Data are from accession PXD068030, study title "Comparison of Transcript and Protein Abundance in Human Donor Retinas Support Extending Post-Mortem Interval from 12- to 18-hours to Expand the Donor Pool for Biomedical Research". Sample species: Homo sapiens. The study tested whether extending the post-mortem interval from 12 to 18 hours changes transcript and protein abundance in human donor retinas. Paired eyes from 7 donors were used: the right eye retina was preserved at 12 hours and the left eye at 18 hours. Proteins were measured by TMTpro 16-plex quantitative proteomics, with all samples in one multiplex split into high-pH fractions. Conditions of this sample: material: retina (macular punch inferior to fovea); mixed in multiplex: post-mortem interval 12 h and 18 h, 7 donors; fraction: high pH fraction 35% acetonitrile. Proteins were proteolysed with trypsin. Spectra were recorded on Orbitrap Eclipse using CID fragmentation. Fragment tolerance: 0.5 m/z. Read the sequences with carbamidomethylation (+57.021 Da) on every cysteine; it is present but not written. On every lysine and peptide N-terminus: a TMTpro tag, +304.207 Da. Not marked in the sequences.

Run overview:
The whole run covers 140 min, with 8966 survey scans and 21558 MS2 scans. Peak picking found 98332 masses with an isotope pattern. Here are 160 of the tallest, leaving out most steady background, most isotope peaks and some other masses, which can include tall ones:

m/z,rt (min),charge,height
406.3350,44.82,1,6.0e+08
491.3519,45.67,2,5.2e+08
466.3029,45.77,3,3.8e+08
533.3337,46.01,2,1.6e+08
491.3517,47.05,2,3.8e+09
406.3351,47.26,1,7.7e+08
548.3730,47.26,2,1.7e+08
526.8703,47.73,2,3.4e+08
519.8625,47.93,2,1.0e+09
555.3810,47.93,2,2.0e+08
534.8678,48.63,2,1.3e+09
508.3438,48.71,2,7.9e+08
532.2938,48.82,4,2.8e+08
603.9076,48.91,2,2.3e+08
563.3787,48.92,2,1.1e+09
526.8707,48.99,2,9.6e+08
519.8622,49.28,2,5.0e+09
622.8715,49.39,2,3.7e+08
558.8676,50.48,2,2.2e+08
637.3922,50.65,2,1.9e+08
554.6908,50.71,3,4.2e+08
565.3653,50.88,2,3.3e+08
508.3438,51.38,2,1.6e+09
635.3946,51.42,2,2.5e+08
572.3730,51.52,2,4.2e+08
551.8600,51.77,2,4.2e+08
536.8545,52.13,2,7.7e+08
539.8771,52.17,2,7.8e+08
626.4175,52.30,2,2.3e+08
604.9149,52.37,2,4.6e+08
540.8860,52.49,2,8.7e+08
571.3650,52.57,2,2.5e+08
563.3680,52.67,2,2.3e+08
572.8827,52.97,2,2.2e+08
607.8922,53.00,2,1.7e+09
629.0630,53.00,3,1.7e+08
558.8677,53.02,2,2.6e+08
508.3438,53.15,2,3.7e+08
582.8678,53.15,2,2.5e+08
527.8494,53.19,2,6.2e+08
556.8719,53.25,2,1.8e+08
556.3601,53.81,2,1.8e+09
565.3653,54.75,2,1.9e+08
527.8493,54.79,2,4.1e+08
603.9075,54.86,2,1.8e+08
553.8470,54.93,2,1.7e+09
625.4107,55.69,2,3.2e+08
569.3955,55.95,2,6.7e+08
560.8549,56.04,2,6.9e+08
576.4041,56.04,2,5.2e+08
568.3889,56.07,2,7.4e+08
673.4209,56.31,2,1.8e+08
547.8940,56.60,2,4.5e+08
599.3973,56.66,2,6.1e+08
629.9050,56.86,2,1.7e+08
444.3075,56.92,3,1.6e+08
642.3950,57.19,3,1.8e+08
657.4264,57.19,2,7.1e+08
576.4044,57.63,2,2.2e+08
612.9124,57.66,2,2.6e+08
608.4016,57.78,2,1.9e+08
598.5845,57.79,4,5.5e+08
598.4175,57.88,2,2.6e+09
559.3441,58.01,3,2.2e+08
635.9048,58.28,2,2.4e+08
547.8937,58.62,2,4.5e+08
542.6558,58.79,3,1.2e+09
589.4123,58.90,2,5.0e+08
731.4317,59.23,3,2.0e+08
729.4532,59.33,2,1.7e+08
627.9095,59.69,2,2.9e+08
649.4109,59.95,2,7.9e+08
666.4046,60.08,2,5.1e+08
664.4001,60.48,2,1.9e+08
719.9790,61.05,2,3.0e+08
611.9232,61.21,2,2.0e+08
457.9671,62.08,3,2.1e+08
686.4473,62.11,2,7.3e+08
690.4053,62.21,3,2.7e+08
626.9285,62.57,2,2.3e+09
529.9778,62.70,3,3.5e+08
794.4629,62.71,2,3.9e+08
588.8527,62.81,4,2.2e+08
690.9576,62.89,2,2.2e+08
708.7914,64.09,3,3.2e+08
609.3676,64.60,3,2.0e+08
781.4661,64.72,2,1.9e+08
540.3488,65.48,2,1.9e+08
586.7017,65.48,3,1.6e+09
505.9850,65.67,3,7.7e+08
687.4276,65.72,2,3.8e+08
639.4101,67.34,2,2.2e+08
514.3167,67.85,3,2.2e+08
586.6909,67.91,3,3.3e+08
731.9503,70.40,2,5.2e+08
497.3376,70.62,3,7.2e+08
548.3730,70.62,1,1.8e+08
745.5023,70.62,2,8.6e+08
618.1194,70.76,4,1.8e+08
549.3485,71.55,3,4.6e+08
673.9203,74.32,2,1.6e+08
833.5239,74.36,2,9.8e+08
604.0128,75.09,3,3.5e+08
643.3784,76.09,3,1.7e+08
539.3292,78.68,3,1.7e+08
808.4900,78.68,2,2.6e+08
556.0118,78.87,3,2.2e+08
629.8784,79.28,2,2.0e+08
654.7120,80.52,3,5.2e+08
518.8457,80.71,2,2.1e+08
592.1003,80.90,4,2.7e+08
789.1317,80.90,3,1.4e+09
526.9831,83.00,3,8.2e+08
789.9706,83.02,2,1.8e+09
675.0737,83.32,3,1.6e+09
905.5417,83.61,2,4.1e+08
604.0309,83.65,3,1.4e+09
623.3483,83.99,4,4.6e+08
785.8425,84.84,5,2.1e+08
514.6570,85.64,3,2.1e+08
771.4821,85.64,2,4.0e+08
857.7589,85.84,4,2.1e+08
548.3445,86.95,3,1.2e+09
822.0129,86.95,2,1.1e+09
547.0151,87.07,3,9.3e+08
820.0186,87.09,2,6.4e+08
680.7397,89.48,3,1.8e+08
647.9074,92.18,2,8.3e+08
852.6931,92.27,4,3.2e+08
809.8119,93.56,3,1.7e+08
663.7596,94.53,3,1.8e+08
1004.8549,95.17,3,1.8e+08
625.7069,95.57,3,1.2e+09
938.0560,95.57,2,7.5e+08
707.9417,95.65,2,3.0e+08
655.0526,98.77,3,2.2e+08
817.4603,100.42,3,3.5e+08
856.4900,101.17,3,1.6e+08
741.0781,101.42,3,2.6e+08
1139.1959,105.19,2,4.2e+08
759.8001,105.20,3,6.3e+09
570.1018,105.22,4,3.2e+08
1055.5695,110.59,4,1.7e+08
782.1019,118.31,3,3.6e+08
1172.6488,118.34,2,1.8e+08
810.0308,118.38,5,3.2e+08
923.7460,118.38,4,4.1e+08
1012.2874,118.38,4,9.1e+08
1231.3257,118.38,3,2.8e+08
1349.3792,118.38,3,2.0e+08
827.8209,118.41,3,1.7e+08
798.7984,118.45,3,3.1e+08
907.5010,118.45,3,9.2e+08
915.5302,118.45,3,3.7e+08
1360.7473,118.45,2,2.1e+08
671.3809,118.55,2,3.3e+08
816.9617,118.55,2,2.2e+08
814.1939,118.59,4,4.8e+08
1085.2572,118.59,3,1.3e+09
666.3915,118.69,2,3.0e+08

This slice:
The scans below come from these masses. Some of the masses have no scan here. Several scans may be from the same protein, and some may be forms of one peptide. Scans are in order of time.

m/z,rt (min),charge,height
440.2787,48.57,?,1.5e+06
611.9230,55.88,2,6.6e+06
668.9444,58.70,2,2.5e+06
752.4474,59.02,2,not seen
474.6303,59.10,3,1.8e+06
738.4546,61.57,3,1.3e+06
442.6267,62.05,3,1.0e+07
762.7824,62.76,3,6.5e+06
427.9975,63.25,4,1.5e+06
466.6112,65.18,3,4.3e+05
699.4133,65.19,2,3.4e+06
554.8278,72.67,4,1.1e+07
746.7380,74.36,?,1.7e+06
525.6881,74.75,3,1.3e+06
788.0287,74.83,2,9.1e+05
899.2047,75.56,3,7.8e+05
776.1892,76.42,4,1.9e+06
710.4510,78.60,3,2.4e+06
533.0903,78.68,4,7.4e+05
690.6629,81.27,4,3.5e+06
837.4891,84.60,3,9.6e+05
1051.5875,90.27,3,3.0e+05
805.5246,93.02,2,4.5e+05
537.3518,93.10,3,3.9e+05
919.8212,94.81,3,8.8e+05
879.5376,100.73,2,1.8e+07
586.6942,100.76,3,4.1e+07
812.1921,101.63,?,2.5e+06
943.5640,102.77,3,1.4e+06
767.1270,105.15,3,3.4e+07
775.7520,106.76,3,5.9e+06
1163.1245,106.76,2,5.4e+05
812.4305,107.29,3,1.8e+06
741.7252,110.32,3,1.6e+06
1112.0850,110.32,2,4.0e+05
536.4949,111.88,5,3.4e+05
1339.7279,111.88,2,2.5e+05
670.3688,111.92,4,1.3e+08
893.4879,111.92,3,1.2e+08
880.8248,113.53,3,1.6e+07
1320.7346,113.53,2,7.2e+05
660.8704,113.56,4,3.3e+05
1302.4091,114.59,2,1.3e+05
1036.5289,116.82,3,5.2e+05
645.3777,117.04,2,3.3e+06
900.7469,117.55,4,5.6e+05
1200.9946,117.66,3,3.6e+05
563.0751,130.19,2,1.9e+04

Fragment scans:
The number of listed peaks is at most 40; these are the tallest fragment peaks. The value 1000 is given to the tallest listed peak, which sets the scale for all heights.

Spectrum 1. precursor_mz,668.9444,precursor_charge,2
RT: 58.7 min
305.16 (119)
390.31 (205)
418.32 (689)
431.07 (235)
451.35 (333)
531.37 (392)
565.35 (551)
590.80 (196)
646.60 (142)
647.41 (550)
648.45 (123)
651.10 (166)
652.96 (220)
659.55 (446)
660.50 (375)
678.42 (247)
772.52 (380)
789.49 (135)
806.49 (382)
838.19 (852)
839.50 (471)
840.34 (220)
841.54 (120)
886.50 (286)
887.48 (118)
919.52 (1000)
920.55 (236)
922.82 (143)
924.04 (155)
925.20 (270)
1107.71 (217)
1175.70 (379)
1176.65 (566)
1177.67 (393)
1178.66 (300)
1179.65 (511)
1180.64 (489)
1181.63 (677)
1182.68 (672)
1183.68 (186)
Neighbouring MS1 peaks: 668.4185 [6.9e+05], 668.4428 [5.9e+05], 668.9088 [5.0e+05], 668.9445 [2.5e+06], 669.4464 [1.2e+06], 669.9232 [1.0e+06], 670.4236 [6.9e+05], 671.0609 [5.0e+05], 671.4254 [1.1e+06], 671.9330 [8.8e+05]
Ranking:
1. LLGAVQK - tentative, 45%
From: Mitochondrial nucleoid-associated protein 1 (MTNAP1, Q9BSJ5), if the peptide is right
Ion assignments:
a1 390.31
b1 418.32
y1 451.35
b2 531.37
y3 678.42
y5-NH3 789.49
y5 806.49
b6 886.50
b6 iso1 887.48
y6 919.52
y6 iso1 920.55

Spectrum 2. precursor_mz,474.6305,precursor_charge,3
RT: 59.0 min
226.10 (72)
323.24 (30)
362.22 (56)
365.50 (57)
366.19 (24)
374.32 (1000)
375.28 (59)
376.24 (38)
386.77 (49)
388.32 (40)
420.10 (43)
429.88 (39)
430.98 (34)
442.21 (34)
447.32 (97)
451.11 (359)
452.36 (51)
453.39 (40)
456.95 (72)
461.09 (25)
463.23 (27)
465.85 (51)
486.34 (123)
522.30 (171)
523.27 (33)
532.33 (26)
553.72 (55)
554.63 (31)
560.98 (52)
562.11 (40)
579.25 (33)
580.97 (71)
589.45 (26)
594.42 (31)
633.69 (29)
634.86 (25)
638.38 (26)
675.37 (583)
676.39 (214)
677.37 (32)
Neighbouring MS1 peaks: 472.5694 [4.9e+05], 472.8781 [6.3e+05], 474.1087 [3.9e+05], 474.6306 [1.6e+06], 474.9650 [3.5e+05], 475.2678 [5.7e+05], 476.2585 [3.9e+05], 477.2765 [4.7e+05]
Ranking: not identified

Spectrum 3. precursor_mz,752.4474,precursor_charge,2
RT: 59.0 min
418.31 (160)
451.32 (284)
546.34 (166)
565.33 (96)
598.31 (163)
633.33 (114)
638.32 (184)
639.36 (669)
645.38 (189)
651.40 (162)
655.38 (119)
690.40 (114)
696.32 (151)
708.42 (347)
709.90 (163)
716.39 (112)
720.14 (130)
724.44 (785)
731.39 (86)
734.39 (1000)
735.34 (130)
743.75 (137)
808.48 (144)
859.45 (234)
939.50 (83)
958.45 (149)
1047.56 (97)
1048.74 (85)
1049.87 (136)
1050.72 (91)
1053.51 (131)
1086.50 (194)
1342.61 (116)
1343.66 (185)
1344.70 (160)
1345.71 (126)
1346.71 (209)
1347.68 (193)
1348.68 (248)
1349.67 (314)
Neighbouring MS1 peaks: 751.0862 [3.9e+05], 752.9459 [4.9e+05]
Ranking:
1. LQVYMNK - firm, 99%
From: Armadillo repeat-containing X-linked protein 2 (ARMCX2, Q7L311)
Ion assignments:
b1 418.31
y1 451.32
b2 546.34
y2 565.33
b3 645.38
y3 696.32
prec-H2O^2 743.75
b4 808.48
y4 859.45
b5 939.50
y5 958.45
b6 1053.51
y6 1086.50

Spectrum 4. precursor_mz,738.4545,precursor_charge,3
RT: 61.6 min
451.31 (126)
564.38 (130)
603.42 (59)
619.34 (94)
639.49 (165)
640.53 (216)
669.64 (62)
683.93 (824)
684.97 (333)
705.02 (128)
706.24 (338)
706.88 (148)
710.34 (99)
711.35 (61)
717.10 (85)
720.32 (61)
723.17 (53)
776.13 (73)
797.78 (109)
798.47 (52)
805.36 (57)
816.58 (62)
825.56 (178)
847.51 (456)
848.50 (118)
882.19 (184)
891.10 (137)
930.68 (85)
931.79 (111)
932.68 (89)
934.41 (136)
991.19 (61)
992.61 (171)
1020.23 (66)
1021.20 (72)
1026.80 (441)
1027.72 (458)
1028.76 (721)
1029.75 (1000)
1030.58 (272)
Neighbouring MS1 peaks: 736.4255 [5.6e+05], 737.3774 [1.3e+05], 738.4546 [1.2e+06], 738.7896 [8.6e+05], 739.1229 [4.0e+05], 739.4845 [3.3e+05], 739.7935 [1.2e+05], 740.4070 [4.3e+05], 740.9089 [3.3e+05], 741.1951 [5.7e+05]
Ranking:
1. QSVWEKPSVLK - firm, 99%
From: Pre-mRNA-processing factor 40 homolog B (PRPF40B, Q6NWY9)
Ion assignments:
y1 451.31
y2 564.38
b3 619.34
y6^2 640.53
b6^2 683.93
y7^2 705.02
b8^2 776.13
y8^2 797.78
b4 805.36
b9-H2O^2 816.58
b9^2 825.56
y5 or y9^2 847.51
b10^2 or y10-H2O^2 882.19
y10^2 891.10
b5 934.41

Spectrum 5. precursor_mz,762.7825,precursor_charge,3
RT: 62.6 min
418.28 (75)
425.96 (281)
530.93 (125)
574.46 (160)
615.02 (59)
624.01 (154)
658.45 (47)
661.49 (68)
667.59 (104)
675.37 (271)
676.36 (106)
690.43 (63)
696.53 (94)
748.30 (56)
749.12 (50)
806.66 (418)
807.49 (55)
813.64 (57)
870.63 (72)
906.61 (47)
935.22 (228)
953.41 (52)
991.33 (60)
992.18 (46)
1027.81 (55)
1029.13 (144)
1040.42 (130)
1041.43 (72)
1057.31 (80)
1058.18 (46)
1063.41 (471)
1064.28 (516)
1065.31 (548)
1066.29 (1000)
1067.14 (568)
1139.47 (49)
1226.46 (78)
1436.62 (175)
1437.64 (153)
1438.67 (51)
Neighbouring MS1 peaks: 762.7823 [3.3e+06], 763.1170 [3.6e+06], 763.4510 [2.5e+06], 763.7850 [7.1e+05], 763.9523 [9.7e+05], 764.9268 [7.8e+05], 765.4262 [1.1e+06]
Ranking:
1. LKPLSVSYDQATSLR - firm, 99%
From: Carbonic anhydrase 2 (CA2, P00918)
Ion assignments:
b1 418.28
b2^2 425.96
b4^2 530.93
b5^2 574.46
b6^2 or y14^3 624.01
y12-H2O^2 661.49
b7^2 667.59
y6 675.37
y6 iso1 676.36
b9^2 806.66
b10^2 870.63
y14^2 935.22
y8 953.41
y9 1040.42
y9 iso1 1041.43
y10 1139.47
y11 1226.46
y13 1436.62
y13 iso1 1437.64

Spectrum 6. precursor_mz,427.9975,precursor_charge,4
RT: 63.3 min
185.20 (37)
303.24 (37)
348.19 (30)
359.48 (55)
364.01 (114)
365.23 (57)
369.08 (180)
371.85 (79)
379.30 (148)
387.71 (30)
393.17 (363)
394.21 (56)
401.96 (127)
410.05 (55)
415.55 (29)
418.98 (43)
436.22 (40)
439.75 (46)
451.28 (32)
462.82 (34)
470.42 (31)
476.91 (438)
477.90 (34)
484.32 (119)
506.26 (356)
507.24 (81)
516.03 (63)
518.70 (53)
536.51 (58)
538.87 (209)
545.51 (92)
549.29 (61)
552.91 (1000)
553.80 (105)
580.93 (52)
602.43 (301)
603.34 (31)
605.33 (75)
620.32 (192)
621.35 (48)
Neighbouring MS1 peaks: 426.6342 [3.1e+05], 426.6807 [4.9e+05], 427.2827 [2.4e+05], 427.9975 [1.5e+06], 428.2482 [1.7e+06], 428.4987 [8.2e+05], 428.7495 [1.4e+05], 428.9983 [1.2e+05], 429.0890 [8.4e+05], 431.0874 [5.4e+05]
Ranking:
1. MLAHPLHVISMR - firm, 99%
From: Mitochondrial carrier homolog 1 (MTCH1, Q9NZJ7)
Ion assignments:
y9^3 364.01
b7^3 369.08
y6^2 371.85
b4^2 379.30
y3 393.17
y3 iso1 394.21
b8^3 401.96
b1 436.22
y8^2 476.91
b6^2 484.32
y4 506.26
y4 iso1 507.24
y9^2 545.51
b2 549.29
b7^2 552.91
y10^2 580.93
b8^2 602.43
y5 605.33
b3 620.32
b3 iso1 621.35

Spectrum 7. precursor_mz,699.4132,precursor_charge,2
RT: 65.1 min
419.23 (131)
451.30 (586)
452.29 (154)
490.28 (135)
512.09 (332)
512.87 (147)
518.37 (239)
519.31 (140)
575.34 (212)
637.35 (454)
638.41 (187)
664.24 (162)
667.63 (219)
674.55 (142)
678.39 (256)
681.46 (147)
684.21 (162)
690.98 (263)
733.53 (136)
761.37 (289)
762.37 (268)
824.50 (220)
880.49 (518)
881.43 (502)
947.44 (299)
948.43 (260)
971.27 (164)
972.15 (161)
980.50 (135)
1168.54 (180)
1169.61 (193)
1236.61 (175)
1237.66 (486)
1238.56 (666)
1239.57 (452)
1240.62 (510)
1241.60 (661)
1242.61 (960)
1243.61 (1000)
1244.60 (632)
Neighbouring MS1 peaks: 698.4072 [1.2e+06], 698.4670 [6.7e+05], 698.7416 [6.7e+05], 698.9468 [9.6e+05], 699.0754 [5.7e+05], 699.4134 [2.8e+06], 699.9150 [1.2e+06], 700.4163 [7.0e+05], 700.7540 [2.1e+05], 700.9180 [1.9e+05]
Ranking:
1. GGVGWWK - good, 95%
From: Endoplasmic reticulum lectin 1 (ERLEC1, Q96DZ1)
Ion assignments:
b2 419.23
y1 451.30
y1 iso1 452.29
a3 490.28
b3 518.37
b4 575.34
y2 637.35
y2 iso1 638.41
b5 761.37
y4 880.49
b6 947.44

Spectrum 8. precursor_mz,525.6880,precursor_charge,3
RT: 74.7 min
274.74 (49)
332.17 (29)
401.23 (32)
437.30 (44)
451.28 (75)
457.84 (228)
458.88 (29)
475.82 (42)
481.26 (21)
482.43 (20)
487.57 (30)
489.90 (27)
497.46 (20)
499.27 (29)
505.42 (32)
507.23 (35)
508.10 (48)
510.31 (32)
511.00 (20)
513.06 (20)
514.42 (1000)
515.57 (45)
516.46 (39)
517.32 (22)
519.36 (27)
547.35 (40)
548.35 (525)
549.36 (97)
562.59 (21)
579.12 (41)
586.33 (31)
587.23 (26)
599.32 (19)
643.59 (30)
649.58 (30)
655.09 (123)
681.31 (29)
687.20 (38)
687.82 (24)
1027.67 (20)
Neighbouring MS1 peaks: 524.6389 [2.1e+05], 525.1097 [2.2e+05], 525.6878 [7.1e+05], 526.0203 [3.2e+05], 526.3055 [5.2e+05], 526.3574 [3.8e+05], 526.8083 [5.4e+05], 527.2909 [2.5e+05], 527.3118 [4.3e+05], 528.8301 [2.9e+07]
Ranking:
1. NAIVVLIPK - firm, 98%
From: Exosome complex exonuclease RRP44 (DIS3, Q9Y2L1)
Ion assignments:
y2^2 274.74
b5^2 401.23
y5^2 437.30
y1 451.28
b6^2 457.84
b7^2 514.42
y2 548.35
y2 iso1 549.36
y8^2 579.12
b3-NH3 586.33
b7 1027.67

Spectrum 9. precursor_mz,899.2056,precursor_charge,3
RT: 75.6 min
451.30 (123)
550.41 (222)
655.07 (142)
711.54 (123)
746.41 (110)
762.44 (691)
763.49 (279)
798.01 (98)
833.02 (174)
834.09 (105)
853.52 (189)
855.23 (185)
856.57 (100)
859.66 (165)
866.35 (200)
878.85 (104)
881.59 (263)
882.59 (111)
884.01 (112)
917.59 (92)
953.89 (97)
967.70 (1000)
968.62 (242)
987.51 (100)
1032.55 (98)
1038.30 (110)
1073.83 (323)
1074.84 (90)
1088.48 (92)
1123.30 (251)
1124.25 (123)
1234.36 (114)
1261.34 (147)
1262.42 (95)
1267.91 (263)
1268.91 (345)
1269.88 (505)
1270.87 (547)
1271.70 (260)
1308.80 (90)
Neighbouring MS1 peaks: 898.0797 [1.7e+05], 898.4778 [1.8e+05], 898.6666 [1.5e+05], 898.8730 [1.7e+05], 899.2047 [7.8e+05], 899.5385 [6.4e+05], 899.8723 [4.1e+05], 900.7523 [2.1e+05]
Ranking:
1. EVVNIQTWINKPDVK - firm, 99%
From: TBC1 domain family member 23 (TBC1D23, Q9NUY8)
Ion assignments:
y1 451.30
y2 550.41
y6^2 655.07
y7^2 711.54
b4 746.41
y4 762.44
y4 iso1 763.49
y9^2 855.23
b5 859.66
b11^2 967.70
b6 987.51
y12^2 1032.55
b13^2 1073.83
b7 1088.48
b14^2 1123.30
y6 1308.80

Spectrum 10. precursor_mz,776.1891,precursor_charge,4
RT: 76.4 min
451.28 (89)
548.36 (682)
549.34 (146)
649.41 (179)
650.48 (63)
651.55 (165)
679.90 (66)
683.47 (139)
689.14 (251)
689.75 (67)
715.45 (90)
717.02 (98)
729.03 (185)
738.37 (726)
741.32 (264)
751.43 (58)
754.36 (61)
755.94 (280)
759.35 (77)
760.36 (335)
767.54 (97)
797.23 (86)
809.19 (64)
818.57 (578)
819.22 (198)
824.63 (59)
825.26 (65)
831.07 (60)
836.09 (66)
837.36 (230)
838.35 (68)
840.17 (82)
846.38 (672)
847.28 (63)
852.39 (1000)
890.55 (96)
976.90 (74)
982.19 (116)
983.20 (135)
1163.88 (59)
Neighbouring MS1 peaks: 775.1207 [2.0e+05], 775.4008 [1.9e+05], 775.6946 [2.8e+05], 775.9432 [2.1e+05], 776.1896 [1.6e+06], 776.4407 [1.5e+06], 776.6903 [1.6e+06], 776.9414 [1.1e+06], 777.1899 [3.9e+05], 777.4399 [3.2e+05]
Ranking:
1. LKGEMM[+15.9949]DLQHGSLFLQTPK - tentative, 50%
2. LKGEM[+15.9949]MDLQHGSLFLQTPK - tentative, 45%
From: L-lactate dehydrogenase B chain (LDHB, P07195)
Ion assignments, assuming the first:
y1 451.28
y2 548.36
y2 iso1 549.34
y3 649.41
y3 iso1 650.48
b12^3 651.55
b13^3 689.14
b7^2 715.45
b14^3 738.37
y17^3 751.43
y4-H2O 759.35
y4-NH3 760.36
b16^3 818.57
b9^2 836.09
y12^2 837.36
b17^3 852.39
y5 890.55
b12^2 976.90

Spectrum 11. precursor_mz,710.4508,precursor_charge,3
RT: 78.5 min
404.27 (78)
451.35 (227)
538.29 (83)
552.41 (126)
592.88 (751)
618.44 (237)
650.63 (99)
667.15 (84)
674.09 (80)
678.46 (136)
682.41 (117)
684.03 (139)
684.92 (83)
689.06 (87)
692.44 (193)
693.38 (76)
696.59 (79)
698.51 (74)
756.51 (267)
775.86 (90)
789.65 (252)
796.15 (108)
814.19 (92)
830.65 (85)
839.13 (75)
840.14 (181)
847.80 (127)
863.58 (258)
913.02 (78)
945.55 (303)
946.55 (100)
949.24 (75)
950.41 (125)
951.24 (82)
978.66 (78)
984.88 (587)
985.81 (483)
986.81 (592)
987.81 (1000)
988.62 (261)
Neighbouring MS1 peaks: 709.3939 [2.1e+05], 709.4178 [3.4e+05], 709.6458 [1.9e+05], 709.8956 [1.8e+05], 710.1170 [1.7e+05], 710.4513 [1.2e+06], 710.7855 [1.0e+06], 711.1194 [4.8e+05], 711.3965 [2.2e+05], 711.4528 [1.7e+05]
Ranking:
1. VVDVLDSIKTK - firm, 99%
From: Carbonic anhydrase 2 (CA2, P00918)
Ion assignments:
b1 404.27
y1 451.35
y2 552.41
y5^2 592.88
b3 618.44
y6^2 650.63
y8^2 756.51
b9^2 789.65
y9^2 814.19
b5 830.65
b10^2 840.14
y10^2 863.58
b6 945.55
b6 iso1 946.55
y3 984.88

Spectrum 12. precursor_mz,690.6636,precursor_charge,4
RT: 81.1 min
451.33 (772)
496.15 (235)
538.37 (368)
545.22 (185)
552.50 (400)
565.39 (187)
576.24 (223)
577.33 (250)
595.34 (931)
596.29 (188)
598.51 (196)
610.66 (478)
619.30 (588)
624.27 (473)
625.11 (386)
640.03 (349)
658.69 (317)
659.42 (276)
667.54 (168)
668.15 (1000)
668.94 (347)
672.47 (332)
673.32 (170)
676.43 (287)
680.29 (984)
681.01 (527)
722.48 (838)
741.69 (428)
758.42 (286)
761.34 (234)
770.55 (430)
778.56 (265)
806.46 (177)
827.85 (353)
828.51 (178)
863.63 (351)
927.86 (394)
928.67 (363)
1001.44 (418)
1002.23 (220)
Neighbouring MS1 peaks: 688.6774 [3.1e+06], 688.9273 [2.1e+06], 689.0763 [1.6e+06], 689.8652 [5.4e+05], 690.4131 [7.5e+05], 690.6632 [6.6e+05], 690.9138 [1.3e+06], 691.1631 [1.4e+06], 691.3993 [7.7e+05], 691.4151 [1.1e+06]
Ranking:
1. LAPNNLKPVVAEFYGSK - firm, 99%
From: Serotransferrin (TF, P02787)
Ion assignments:
y1 451.33
y2 538.37
y3-H2O 577.33
y3 595.34
y3 iso1 596.29
y4 758.42
b9^2 778.56
b10^2 828.51
b11^2 863.63

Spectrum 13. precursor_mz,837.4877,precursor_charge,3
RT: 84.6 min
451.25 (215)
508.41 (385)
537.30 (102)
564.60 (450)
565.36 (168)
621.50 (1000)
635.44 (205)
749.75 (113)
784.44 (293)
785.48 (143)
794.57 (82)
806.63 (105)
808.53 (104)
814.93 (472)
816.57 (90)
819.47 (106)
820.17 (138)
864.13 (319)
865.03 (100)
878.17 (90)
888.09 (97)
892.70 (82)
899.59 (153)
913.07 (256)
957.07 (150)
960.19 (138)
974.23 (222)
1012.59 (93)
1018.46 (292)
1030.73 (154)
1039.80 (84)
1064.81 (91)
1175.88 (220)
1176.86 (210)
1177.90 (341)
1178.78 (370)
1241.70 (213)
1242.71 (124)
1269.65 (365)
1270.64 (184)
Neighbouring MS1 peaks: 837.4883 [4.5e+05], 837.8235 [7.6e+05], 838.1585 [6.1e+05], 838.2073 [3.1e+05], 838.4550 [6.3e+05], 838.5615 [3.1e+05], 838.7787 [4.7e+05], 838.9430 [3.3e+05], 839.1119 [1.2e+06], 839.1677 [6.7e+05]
Ranking:
1. YKDILPCLDGYLK - firm, 99%
From: DNA-dependent protein kinase catalytic subunit (PRKDC, P78527)
Ion assignments:
y1 451.25
b3^2 508.41
b4^2 or y2 564.60
b5^2 621.50
y8^2 635.44
y4 784.44
y4 iso1 785.48
b8^2 806.63
b9^2 864.13
b10^2 892.70
y5 899.59
b11^2 974.23
y6 1012.59
b12^2 1030.73
b5 1241.70
b5 iso1 1242.71
y8 1269.65
y8 iso1 1270.64

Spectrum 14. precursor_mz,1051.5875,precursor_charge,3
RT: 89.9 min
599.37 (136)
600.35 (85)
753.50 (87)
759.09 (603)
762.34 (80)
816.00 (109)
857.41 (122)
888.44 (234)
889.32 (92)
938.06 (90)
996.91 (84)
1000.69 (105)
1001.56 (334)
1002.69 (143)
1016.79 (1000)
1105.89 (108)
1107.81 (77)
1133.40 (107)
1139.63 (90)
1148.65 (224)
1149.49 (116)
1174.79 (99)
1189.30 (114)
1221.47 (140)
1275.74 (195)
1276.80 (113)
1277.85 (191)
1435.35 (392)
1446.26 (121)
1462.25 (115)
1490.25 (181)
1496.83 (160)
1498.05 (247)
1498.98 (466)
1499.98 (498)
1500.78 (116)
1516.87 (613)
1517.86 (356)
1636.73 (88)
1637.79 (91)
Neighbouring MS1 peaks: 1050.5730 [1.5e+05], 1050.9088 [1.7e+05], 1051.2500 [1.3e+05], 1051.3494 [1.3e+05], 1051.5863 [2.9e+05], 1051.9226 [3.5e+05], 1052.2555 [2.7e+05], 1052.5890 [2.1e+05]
Ranking:
1. ASPVNDIFCQSLPGSPFKPLTLR - good, 90%
From: Endoplasmic reticulum lectin 1 (ERLEC1, Q96DZ1)
Ion assignments:
y5 599.37
b11-H2O^2 753.50
y11^2 759.09
b11^2 762.34
y12^2 816.00
b6 888.44
b6 iso1 889.32
b7 1001.56
b7 iso1 1002.69
y17^2 1133.40
b8 1148.65
b8 iso1 1149.49
y8 1275.74
y8 iso1 1276.80
b18^2 1277.85
b22^2 1490.25
y11 1516.87
y11 iso1 1517.86
b12 1636.73
b12 iso1 1637.79

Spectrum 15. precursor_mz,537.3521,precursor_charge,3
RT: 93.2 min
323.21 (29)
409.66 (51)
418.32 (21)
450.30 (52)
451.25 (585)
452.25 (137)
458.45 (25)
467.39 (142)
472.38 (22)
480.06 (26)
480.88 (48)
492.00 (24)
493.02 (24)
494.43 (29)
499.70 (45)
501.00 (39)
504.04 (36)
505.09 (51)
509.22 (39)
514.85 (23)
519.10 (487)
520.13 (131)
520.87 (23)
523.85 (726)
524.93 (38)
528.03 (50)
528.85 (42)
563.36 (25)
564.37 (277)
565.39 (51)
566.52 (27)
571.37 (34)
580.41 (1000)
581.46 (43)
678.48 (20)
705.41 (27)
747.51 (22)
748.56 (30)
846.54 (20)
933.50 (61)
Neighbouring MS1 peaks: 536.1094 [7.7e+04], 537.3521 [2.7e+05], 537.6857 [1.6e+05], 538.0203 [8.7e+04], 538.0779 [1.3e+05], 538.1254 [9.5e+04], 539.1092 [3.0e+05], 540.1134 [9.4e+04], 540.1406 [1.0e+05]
Ranking:
1. SSLLLDLIK - good, 95%
From: Retinal guanylyl cyclase 1 (GUCY2D, Q02846) (or a close relative)
Ion assignments:
y1 451.25
y1 iso1 452.25
b6^2 467.39
b7^2 523.85
y2 564.37
y2 iso1 565.39
b8^2 580.41
b4 705.41
b6 933.50

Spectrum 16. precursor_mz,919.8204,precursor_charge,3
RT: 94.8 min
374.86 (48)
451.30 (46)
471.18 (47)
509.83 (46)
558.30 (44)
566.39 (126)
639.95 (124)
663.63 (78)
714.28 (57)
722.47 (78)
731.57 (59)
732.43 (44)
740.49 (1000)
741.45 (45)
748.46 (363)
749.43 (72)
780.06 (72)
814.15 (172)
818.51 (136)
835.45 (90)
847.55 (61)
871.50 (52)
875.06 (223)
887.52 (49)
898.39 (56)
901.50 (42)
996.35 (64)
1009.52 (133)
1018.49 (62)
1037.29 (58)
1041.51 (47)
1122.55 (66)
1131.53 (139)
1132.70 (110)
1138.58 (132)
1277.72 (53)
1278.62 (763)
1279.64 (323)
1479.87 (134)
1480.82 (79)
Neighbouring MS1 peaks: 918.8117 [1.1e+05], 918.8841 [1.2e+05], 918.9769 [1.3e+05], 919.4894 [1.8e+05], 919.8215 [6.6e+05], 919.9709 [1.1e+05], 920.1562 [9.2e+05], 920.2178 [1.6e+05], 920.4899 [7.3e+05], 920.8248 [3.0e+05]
Ranking:
1. QMSYGFLFPPYLSSSPEAK - firm, 99%
From: Autotaxin (ENPP2, Q13822)
Ion assignments:
y4^2 374.86
y1 451.30
b7^2 566.39
b8^2 639.95
y11^2 740.49
y4 748.46
y4 iso1 749.43
y12^2 814.15
b11^2 818.51
y5 835.45
b5 871.50
b12^2 875.06
y7 1009.52
b6 1018.49
y8 1122.55
b7 1131.53
b7 iso1 1132.70
b8 1278.62
b8 iso1 1279.64
y11 1479.87
y11 iso1 1480.82

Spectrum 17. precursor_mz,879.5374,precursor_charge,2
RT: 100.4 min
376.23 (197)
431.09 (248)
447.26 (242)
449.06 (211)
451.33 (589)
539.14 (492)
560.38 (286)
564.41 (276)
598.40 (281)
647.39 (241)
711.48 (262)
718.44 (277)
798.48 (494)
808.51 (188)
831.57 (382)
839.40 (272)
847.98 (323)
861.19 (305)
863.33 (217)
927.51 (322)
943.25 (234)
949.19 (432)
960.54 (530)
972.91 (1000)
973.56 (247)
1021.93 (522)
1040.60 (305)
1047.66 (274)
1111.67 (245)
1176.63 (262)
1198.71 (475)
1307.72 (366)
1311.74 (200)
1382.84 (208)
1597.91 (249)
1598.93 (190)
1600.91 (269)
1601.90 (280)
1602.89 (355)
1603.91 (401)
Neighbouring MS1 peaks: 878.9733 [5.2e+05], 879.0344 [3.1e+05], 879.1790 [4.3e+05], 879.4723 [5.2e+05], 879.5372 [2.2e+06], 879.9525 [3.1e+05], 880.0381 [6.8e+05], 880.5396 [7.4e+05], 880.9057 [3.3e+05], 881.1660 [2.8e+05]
Ranking:
1. AALSALESFLK - firm, 99%
From: DNA-dependent protein kinase catalytic subunit (PRKDC, P78527)
Ion assignments:
b1 376.23
b2 447.26
y1 451.33
b3 560.38
y2 564.41
b4 647.39
y3 711.48
b5 718.44
y4 798.48
b6 831.57
y5 927.51
b7 960.54
y6 1040.60
b8 1047.66
y7 1111.67
b9-H2O 1176.63
y8 1198.71
b10 1307.72
y9 1311.74
y10 1382.84

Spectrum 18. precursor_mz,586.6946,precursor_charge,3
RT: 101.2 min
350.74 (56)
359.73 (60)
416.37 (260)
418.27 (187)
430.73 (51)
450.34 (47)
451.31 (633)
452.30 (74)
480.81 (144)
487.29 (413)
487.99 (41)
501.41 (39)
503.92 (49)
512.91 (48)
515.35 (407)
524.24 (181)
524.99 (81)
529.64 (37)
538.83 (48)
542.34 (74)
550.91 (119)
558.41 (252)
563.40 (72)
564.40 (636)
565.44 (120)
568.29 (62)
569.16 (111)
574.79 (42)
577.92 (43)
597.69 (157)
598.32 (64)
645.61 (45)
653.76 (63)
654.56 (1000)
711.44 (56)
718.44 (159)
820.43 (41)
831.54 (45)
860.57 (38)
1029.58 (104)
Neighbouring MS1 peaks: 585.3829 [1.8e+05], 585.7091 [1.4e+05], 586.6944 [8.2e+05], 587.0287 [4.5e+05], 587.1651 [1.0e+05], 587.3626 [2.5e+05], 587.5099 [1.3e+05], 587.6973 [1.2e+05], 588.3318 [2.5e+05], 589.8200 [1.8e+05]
Same neutral mass as scan 17, at another charge. Shared peaks include that scan's b5, b6, y1, y2 and y3.
Ranking:
1. AALSALESFLK - firm, 99%
From: DNA-dependent protein kinase catalytic subunit (PRKDC, P78527)
Ion assignments:
b5-H2O^2 350.74
b5^2 359.73
b6^2 416.37
y1 451.31
y1 iso1 452.30
b7^2 480.81
b8-H2O^2 515.35
b8^2 524.24
b3-H2O 542.34
y2 564.40
y2 iso1 565.44
b9^2 597.69
b10^2 654.56
y3 711.44
b5 718.44
b6 831.54
b8-H2O 1029.58

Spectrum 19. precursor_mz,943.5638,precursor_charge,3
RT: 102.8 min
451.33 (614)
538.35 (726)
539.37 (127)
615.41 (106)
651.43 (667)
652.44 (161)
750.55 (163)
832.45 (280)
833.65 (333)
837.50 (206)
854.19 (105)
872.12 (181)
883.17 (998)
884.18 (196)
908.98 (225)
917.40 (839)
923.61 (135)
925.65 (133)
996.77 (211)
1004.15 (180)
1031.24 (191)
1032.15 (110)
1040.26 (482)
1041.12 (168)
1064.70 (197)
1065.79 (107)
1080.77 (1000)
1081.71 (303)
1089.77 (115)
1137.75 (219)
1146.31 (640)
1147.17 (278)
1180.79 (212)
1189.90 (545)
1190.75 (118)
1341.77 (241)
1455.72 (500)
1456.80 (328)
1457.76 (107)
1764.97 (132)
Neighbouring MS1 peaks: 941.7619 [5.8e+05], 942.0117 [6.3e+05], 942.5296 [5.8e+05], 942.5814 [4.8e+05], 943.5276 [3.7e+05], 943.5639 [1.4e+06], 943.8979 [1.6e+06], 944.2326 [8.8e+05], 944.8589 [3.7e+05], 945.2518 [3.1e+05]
Ranking:
1. LGAGQTPGELLNPLVLNSVLSK - good, 90%
From: Gamma-tubulin complex component 6 (TUBGCP6, Q96RT7)
Ion assignments:
y1 451.33
y2 538.35
y2 iso1 539.37
y3 651.43
y3 iso1 652.44
y4 750.55
b6 832.45
b14^2 833.65
y5 837.50
b15^2 883.17
b17^2 996.77
b18-H2O^2 1031.24
b18^2 1040.26
y7 1064.70
y7 iso1 1065.79
b19-H2O^2 1080.77
b19^2 1089.77
b20^2 1146.31
b21-H2O^2 1180.79
b21^2 1189.90
b11 1341.77
b12 1455.72
b12 iso1 1456.80
b15 1764.97

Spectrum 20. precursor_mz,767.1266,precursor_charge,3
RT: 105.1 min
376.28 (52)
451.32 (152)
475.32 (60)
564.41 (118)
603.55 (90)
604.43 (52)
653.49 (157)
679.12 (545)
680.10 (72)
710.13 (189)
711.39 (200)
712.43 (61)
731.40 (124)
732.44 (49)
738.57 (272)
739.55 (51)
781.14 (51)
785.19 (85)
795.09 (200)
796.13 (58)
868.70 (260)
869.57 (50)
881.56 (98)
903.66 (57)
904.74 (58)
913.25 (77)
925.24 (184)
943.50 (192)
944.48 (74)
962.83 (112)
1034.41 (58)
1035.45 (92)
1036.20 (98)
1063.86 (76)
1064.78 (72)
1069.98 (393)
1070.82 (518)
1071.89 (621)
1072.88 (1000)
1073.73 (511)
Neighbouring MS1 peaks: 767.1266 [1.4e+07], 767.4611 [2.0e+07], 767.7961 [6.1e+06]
Ranking: unidentified

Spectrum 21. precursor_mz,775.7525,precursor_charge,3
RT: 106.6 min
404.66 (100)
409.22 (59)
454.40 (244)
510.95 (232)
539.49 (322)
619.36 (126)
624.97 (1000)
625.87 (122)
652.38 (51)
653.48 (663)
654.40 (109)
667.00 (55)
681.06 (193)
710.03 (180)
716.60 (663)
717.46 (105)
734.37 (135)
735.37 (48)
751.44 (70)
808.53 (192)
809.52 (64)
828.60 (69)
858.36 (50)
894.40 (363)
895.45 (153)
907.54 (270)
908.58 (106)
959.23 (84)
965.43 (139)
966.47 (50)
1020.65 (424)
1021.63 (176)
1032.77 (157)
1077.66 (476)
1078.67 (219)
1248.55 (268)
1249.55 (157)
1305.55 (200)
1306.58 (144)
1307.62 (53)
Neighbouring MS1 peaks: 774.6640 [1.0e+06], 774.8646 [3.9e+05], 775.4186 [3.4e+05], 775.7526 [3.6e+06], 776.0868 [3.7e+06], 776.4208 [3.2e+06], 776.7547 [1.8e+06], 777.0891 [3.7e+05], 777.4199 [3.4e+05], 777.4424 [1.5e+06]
Ranking:
1. VFTVGVLGPWACDPIFSR - firm, 99%
From: Retinal guanylyl cyclase 1 (GUCY2D, Q02846)
Ion assignments:
y3 409.22
b6^2 454.40
b7^2 510.95
b8^2 539.49
y5 619.36
y10^2 624.97
b3 652.38
y11^2 653.48
b10^2 681.06
y12^2 710.03
b11^2 716.60
y6 734.37
y6 iso1 735.37
b4 751.44
b5 808.53
b5 iso1 809.52
y15-H2O^2 828.60
y7 894.40
y7 iso1 895.45
b6 907.54
b6 iso1 908.58
b15^2 959.23
y8 965.43
y8 iso1 966.47
b7 1020.65
b7 iso1 1021.63
b16^2 1032.77
b8 1077.66
b8 iso1 1078.67
y10 1248.55
y10 iso1 1249.55
y11 1305.55
y11 iso1 1306.58

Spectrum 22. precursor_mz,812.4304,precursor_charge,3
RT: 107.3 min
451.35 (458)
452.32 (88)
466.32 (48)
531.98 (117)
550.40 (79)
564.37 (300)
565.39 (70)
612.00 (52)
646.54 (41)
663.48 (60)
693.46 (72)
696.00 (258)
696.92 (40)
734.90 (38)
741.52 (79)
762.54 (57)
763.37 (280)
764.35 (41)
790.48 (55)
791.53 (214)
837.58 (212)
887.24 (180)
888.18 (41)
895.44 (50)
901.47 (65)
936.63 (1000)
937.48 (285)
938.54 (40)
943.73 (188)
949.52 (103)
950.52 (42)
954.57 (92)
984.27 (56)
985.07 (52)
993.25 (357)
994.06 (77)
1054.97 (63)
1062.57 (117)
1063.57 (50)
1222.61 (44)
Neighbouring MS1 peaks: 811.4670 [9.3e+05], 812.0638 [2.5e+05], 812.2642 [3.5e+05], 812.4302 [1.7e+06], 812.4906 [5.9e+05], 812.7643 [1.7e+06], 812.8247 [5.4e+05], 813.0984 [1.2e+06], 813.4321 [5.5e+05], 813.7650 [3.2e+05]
Ranking:
1. NCAISVICCVFNELK - firm, 99%
From: DNA-dependent protein kinase catalytic subunit (PRKDC, P78527)
Ion assignments:
y1 451.35
y1 iso1 452.32
b7^2 531.98
y2 564.37
y2 iso1 565.39
b8^2 612.00
y3 693.46
y9-H2O^2 734.90
b10^2 741.52
b4 763.37
b4 iso1 764.35
y4-NH3 790.48
b13^2 936.63
b6 949.52
b6 iso1 950.52
y5 954.57
b14^2 993.25
b7 1062.57
b7 iso1 1063.57
b8 1222.61

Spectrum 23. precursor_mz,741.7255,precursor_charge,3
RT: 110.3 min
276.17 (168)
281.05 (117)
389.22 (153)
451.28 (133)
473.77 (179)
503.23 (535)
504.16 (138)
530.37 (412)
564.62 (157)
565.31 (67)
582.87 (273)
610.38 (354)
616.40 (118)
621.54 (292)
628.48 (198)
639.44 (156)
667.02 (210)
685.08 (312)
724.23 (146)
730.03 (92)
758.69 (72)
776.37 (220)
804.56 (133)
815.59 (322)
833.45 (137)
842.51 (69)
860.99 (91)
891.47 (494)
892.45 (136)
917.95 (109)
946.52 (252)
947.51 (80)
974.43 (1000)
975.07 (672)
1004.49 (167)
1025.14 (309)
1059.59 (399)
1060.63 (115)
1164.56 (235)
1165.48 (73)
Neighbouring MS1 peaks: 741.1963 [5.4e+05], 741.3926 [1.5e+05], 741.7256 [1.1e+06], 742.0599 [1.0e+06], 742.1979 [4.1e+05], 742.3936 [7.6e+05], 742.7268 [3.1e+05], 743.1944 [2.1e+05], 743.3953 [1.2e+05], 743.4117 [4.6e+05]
Ranking:
1. WLNDLLCLDCLNITR - firm, 99%
From: RNA cytidine acetyltransferase (NAT10, Q9H0A0)
Ion assignments:
y2 276.17
y3 389.22
b5^2 473.77
y4 503.23
y4 iso1 504.16
b6^2 530.37
y9^2 582.87
b7^2 610.38
y5 616.40
y10^2 639.44
b8^2 667.02
b9^2 724.23
y6 776.37
b10^2 804.56
b4 833.45
b11^2 860.99
y7 891.47
y7 iso1 892.45
b12^2 917.95
b5 946.52
b5 iso1 947.51
b13^2 974.43
y8 1004.49
b14^2 1025.14
b6 1059.59
b6 iso1 1060.63
y9 1164.56
y9 iso1 1165.48

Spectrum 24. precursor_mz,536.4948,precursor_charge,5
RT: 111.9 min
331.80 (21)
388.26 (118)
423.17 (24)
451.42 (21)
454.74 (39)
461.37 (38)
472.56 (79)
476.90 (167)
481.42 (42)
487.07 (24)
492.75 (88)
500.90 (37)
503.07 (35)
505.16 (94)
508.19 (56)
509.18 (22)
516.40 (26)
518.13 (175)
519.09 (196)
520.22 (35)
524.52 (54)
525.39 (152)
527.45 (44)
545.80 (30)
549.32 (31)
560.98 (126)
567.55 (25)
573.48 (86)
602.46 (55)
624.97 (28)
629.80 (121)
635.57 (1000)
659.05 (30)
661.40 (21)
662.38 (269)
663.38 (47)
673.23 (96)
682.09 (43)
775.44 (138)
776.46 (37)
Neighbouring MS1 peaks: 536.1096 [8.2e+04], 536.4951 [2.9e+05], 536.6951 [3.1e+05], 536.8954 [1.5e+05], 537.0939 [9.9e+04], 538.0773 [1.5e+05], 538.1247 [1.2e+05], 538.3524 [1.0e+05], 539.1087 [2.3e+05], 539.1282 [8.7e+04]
Ranking:
1. EDLIWELLNQAQEHFGK - firm, 99%
From: Serotransferrin (TF, P02787)
Ion assignments:
y1 451.42
y10^3 492.75
y2 508.19
y2 iso1 509.18
y6^2 525.39
b2 549.32
y7^2 560.98
y12^3 573.48
y8^2 624.97
y13^3 635.57
b3 662.38
b3 iso1 663.38
y9^2 682.09
b4 775.44
b4 iso1 776.46

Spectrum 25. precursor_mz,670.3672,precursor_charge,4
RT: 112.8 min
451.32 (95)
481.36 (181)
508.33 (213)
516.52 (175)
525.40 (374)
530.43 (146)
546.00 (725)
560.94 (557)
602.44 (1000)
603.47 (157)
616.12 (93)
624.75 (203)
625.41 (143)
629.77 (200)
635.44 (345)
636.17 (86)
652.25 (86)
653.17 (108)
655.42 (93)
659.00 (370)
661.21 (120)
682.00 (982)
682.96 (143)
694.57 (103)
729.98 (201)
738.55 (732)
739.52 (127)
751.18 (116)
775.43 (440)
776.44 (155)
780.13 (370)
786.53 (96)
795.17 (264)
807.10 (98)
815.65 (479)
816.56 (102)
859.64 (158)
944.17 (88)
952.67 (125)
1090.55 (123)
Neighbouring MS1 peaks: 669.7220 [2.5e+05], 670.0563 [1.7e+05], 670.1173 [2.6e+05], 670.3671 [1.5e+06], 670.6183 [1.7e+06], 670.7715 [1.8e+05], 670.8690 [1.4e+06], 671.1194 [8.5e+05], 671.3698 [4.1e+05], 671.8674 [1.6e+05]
The same neutral mass as scan 24, at another charge. Shared peaks include scan 24's b4, y1, y2, y6^2, y7^2, y8^2, y9^2 and y13^3.
Ranking:
1. EDLIWELLNQAQEHFGK - firm, 99%
From: Serotransferrin (TF, P02787)
Ion assignments:
y1 451.32
y2 508.33
y6^2 525.40
y11^3 530.43
b6^2 546.00
y7^2 560.94
y8^2 624.75
y13^3 635.44
y3 655.42
b8^2 659.00
y9^2 682.00
y10^2 738.55
b4 775.43
b4 iso1 776.44
b10^2 780.13
y11^2 795.17
b11^2 815.65
y12^2 859.64
y13^2 952.67
b6 1090.55

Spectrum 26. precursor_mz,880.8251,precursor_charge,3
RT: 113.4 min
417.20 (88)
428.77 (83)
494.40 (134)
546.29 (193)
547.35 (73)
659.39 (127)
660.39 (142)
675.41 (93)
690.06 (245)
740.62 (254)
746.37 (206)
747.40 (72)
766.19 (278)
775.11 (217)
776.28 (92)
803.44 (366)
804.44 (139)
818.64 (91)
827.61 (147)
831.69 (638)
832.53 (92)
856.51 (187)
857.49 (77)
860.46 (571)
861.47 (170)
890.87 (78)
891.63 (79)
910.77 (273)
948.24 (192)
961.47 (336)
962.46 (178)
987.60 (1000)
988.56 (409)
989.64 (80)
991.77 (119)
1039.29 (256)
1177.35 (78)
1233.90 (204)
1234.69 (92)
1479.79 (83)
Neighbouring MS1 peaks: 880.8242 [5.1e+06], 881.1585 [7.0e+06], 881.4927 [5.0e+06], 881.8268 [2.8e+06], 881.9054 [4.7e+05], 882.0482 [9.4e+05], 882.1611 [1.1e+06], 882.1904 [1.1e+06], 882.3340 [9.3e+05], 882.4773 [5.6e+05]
Ranking:
1. GQAVTLLPFFTSLTGGSLEELR - good, 90%
From: DNA-dependent protein kinase catalytic subunit (PRKDC, P78527)
Ion assignments:
y3 417.20
b7^2 494.40
y4 546.29
y4 iso1 547.35
y5 659.39
b4 660.39
b10^2 690.06
b11^2 740.62
y6 746.37
y6 iso1 747.40
b12-H2O^2 775.11
y7 803.44
y7 iso1 804.44
y15-H2O^2 818.64
y15^2 827.61
b13-H2O^2 831.69
b6-H2O 856.51
y8 860.46
y8 iso1 861.47
b14^2 890.87
b15-H2O^2 910.77
b16^2 948.24
y9 961.47
y9 iso1 962.46
b7 987.60
b7 iso1 988.56
b17^2 991.77
b18-H2O^2 1039.29
b20^2 1177.35
b21^2 1233.90
b11 1479.79

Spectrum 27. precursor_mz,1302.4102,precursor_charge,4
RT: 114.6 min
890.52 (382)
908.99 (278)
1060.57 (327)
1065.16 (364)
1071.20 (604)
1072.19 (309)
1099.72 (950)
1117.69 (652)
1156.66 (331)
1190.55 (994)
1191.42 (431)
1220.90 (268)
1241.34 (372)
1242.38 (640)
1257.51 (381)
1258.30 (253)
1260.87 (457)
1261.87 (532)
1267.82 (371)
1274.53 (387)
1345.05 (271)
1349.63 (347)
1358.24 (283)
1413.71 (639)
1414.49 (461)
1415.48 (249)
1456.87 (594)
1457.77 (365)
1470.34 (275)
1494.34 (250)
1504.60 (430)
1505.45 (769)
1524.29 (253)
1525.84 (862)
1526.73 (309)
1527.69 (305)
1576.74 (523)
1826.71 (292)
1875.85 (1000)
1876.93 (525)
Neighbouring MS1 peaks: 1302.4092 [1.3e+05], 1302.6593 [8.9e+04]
Ranking: unknown

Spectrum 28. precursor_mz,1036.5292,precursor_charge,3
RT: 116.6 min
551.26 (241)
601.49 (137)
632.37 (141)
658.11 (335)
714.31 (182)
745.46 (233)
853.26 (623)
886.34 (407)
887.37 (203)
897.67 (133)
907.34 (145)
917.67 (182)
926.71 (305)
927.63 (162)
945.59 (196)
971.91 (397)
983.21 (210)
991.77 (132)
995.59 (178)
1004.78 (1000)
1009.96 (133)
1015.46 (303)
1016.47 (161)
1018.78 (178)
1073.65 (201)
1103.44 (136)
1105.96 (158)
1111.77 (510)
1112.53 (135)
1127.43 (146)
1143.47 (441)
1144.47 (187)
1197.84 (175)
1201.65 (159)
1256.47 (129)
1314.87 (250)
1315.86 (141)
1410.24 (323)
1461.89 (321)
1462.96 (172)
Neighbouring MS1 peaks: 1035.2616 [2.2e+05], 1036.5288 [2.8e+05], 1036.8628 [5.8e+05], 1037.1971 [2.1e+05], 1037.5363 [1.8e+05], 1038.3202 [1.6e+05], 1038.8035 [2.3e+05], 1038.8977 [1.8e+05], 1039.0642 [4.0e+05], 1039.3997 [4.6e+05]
Ranking:
1. TLILSLQQLFNEM[+15.9949]IQEN[+0.9840]GYNFDR - good, 90%
From: Cohesin subunit SA-2 (STAG2, Q8N3U4)
Ion assignments:
y4 551.26
b8^2 601.49
b3 632.37
b9^2 658.11
y5 714.31
b4 745.46
b12^2 853.26
y7 886.34
y7 iso1 887.37
y14^2 897.67
a6 or b13-H2O^2 917.67
b13^2 926.71
b6 945.59
b14^2 983.21
y8 1015.46
y8 iso1 1016.47
b7 1073.65
b16^2 1111.77
y9 1143.47
y9 iso1 1144.47
b18^2 1197.84
b8 1201.65
y10 1256.47
b9 1314.87
b9 iso1 1315.86
b10 1461.89
b10 iso1 1462.96

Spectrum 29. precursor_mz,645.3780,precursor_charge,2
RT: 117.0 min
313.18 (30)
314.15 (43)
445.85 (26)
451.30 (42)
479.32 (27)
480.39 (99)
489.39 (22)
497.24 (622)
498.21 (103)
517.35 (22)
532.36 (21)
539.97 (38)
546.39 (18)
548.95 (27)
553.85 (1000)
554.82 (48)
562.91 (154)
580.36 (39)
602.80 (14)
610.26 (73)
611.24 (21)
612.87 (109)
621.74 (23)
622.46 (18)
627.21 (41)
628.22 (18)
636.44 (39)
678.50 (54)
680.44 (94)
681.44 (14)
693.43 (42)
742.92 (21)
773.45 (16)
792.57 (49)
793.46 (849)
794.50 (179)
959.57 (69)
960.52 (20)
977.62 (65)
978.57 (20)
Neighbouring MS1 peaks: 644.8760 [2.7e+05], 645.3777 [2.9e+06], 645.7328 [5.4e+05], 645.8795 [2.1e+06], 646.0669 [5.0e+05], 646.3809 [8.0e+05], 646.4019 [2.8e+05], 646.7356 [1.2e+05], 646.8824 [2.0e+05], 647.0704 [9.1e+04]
Ranking:
1. VLYLPSFF - firm, 99%
From: Mitochondrial carrier homolog 1 (MTCH1, Q9NZJ7)
Ion assignments:
y2 313.18
y4-H2O 479.32
a2 489.39
y4 497.24
y4 iso1 498.21
b2 517.35
y5 610.26
y5 iso1 611.24
prec-H2O^2 636.44
b3 680.44
b3 iso1 681.44
b4 793.46
b4 iso1 794.50
b6-H2O 959.57
b6-H2O iso1 960.52
b6 977.62
b6 iso1 978.57

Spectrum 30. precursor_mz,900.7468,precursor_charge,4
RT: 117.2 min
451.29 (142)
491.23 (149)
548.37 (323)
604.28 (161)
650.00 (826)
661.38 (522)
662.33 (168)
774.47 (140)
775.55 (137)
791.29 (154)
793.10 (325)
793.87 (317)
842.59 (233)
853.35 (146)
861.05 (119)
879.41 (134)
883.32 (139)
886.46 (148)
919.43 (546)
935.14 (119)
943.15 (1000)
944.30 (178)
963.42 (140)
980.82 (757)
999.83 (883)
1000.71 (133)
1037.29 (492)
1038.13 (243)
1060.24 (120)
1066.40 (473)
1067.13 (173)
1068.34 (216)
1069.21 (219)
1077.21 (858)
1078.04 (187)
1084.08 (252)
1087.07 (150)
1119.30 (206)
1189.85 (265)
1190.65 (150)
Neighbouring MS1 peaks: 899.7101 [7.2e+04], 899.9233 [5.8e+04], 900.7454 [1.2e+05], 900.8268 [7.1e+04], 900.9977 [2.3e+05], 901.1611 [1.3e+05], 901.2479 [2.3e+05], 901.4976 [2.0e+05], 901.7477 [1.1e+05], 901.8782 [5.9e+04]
Ranking:
1. YDPSVKPPFDIGFEGIGEVVALGLSASAR - good, 90%
From: Prostaglandin reductase 3 (PTGR3, Q8N4Q0)
Ion assignments:
y5 491.23
y6 604.28
b6^2 650.00
y7 661.38
y8 774.47
y20^2 980.82

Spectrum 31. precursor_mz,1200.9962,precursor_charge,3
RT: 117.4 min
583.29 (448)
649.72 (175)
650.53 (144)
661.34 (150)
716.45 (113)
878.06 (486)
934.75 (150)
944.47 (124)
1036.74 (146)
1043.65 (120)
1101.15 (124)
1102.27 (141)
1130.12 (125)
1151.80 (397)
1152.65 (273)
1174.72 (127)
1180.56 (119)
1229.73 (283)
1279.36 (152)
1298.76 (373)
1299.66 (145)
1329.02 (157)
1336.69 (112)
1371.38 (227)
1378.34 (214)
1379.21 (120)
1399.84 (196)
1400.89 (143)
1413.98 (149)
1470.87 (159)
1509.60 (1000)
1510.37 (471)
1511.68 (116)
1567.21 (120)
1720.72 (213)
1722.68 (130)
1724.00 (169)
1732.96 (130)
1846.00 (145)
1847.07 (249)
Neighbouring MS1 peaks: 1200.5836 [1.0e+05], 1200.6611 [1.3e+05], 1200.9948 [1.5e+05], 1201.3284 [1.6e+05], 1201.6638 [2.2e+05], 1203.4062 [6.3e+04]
Ranking:
1. YDPSVKPPFDIGFEGIGEVVALGLSASAR isolated at M+1 - good, 90%
From: Prostaglandin reductase 3 (PTGR3, Q8N4Q0)
Ion assignments:
b2 583.29
y7 661.34
b10^2 878.06
b11^2 934.75
y10 944.47
b13^2 1036.74
y11 1043.65
b14^2 1101.15
y23^2 1151.80
y13 1229.73
b18^2 1279.36
b6 1298.76
b6 iso1 1299.66
b19^2 1329.02
b20^2 1378.34
y15 1399.84
y15 iso1 1400.89
b21^2 1413.98
y27^2 1509.60
y28^2 1567.21
y18 1732.96
y19 1846.00

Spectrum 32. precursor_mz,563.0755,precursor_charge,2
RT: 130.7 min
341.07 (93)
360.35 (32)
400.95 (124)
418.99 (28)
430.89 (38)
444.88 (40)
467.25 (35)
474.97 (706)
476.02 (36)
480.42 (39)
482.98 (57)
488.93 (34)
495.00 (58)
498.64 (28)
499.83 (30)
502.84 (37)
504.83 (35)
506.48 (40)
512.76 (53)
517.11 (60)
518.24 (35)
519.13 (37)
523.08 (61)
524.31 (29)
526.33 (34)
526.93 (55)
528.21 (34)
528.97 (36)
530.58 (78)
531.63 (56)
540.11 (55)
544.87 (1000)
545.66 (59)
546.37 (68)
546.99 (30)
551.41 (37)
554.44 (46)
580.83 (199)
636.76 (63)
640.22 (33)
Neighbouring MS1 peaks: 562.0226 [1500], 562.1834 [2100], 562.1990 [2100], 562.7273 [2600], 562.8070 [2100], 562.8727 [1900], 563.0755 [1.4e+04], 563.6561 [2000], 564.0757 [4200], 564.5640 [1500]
Ranking: no reliable match

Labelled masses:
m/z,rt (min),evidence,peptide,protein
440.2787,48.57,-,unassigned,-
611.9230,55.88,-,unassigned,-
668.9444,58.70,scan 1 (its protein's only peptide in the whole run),LLGAVQK (only a guess),"MTNAP1, if the peptide is right (rests on one peptide)"
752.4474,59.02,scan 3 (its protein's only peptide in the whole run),LQVYMNK,ARMCX2 (rests on one peptide)
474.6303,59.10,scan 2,unassigned,-
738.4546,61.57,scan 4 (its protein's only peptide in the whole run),QSVWEKPSVLK,PRPF40B (rests on one peptide)
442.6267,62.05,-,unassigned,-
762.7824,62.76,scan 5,LKPLSVSYDQATSLR,CA2
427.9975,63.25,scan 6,MLAHPLHVISMR,MTCH1
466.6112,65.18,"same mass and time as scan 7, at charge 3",GGVGWWK,ERLEC1
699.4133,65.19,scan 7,GGVGWWK,ERLEC1
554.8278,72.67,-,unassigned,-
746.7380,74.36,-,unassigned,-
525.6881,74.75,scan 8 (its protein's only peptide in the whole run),NAIVVLIPK,DIS3 (rests on one peptide)
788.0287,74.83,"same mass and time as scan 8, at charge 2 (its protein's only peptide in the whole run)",NAIVVLIPK,DIS3 (rests on one peptide)
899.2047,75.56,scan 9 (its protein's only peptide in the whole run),EVVNIQTWINKPDVK,TBC1D23 (rests on one peptide)
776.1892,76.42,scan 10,LKGEMM[+15.9949]DLQHGSLFLQTPK (site uncertain),LDHB
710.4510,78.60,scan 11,VVDVLDSIKTK,CA2
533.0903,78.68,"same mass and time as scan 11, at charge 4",VVDVLDSIKTK,CA2
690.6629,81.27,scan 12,LAPNNLKPVVAEFYGSK,TF
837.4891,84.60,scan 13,YKDILPCLDGYLK,PRKDC
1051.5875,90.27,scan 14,ASPVNDIFCQSLPGSPFKPLTLR,ERLEC1
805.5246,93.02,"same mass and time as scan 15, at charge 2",SSLLLDLIK,GUCY2D (or a close relative)
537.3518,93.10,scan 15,SSLLLDLIK,GUCY2D (or a close relative)
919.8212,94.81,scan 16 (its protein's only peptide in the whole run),QMSYGFLFPPYLSSSPEAK,ENPP2 (rests on one peptide)
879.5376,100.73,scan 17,AALSALESFLK,PRKDC
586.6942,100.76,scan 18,AALSALESFLK,PRKDC
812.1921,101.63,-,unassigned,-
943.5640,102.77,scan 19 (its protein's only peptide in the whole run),LGAGQTPGELLNPLVLNSVLSK,TUBGCP6 (rests on one peptide)
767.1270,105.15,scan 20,unassigned,-
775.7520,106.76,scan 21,VFTVGVLGPWACDPIFSR,GUCY2D
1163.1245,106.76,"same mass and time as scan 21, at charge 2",VFTVGVLGPWACDPIFSR,GUCY2D
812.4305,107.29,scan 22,NCAISVICCVFNELK,PRKDC
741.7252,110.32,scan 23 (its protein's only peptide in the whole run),WLNDLLCLDCLNITR,NAT10 (rests on one peptide)
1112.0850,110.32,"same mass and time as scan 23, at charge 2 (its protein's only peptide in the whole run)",WLNDLLCLDCLNITR,NAT10 (rests on one peptide)
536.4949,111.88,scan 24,EDLIWELLNQAQEHFGK,TF
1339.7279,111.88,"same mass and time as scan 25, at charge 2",EDLIWELLNQAQEHFGK,TF
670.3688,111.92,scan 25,EDLIWELLNQAQEHFGK,TF
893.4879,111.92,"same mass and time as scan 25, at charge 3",EDLIWELLNQAQEHFGK,TF
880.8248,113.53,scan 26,GQAVTLLPFFTSLTGGSLEELR,PRKDC
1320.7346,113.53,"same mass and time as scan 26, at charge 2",GQAVTLLPFFTSLTGGSLEELR,PRKDC
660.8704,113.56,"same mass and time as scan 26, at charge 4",GQAVTLLPFFTSLTGGSLEELR,PRKDC
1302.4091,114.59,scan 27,unassigned,-
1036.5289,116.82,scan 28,TLILSLQQLFNEM[+15.9949]IQEN[+0.9840]GYNFDR,STAG2
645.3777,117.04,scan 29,VLYLPSFF,MTCH1
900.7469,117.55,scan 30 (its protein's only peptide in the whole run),YDPSVKPPFDIGFEGIGEVVALGLSASAR,PTGR3 (rests on one peptide)
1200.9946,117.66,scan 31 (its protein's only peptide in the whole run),YDPSVKPPFDIGFEGIGEVVALGLSASAR isolated at M+1,PTGR3 (rests on one peptide)
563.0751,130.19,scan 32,unassigned,-

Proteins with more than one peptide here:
- Scans 5 and 11: 2 peptides of Carbonic anhydrase 2 (CA2, P00918). These scans cover residues 44-58 and 159-169 of its 260 residues.
- Scans 6 and 29: 2 peptides of Mitochondrial carrier homolog 1 (MTCH1, Q9NZJ7). These scans cover residues 126-133 and 210-221 of its 389 residues.
- Scans 7 and 14: 2 peptides of Endoplasmic reticulum lectin 1 (ERLEC1, Q96DZ1). These scans cover residues 253-275 and 347-353 of its 483 residues.
- Scans 12, 24 and 25: 2 peptides of Serotransferrin (TF, P02787). These scans cover residues 91-107 and 279-295 of its 698 residues.
- Scans 13, 17, 18, 22 and 26: 4 peptides of DNA-dependent protein kinase catalytic subunit (PRKDC, P78527). These scans cover residues 311-321, 789-801, 1690-1711 and 1946-1960 of its 4128 residues.
- Scans 15 and 21: 2 peptides of Retinal guanylyl cyclase 1 (GUCY2D, Q02846). These scans cover residues 53-70 and 644-652 of its 1103 residues. 1 of the peptides could also come from a close relative.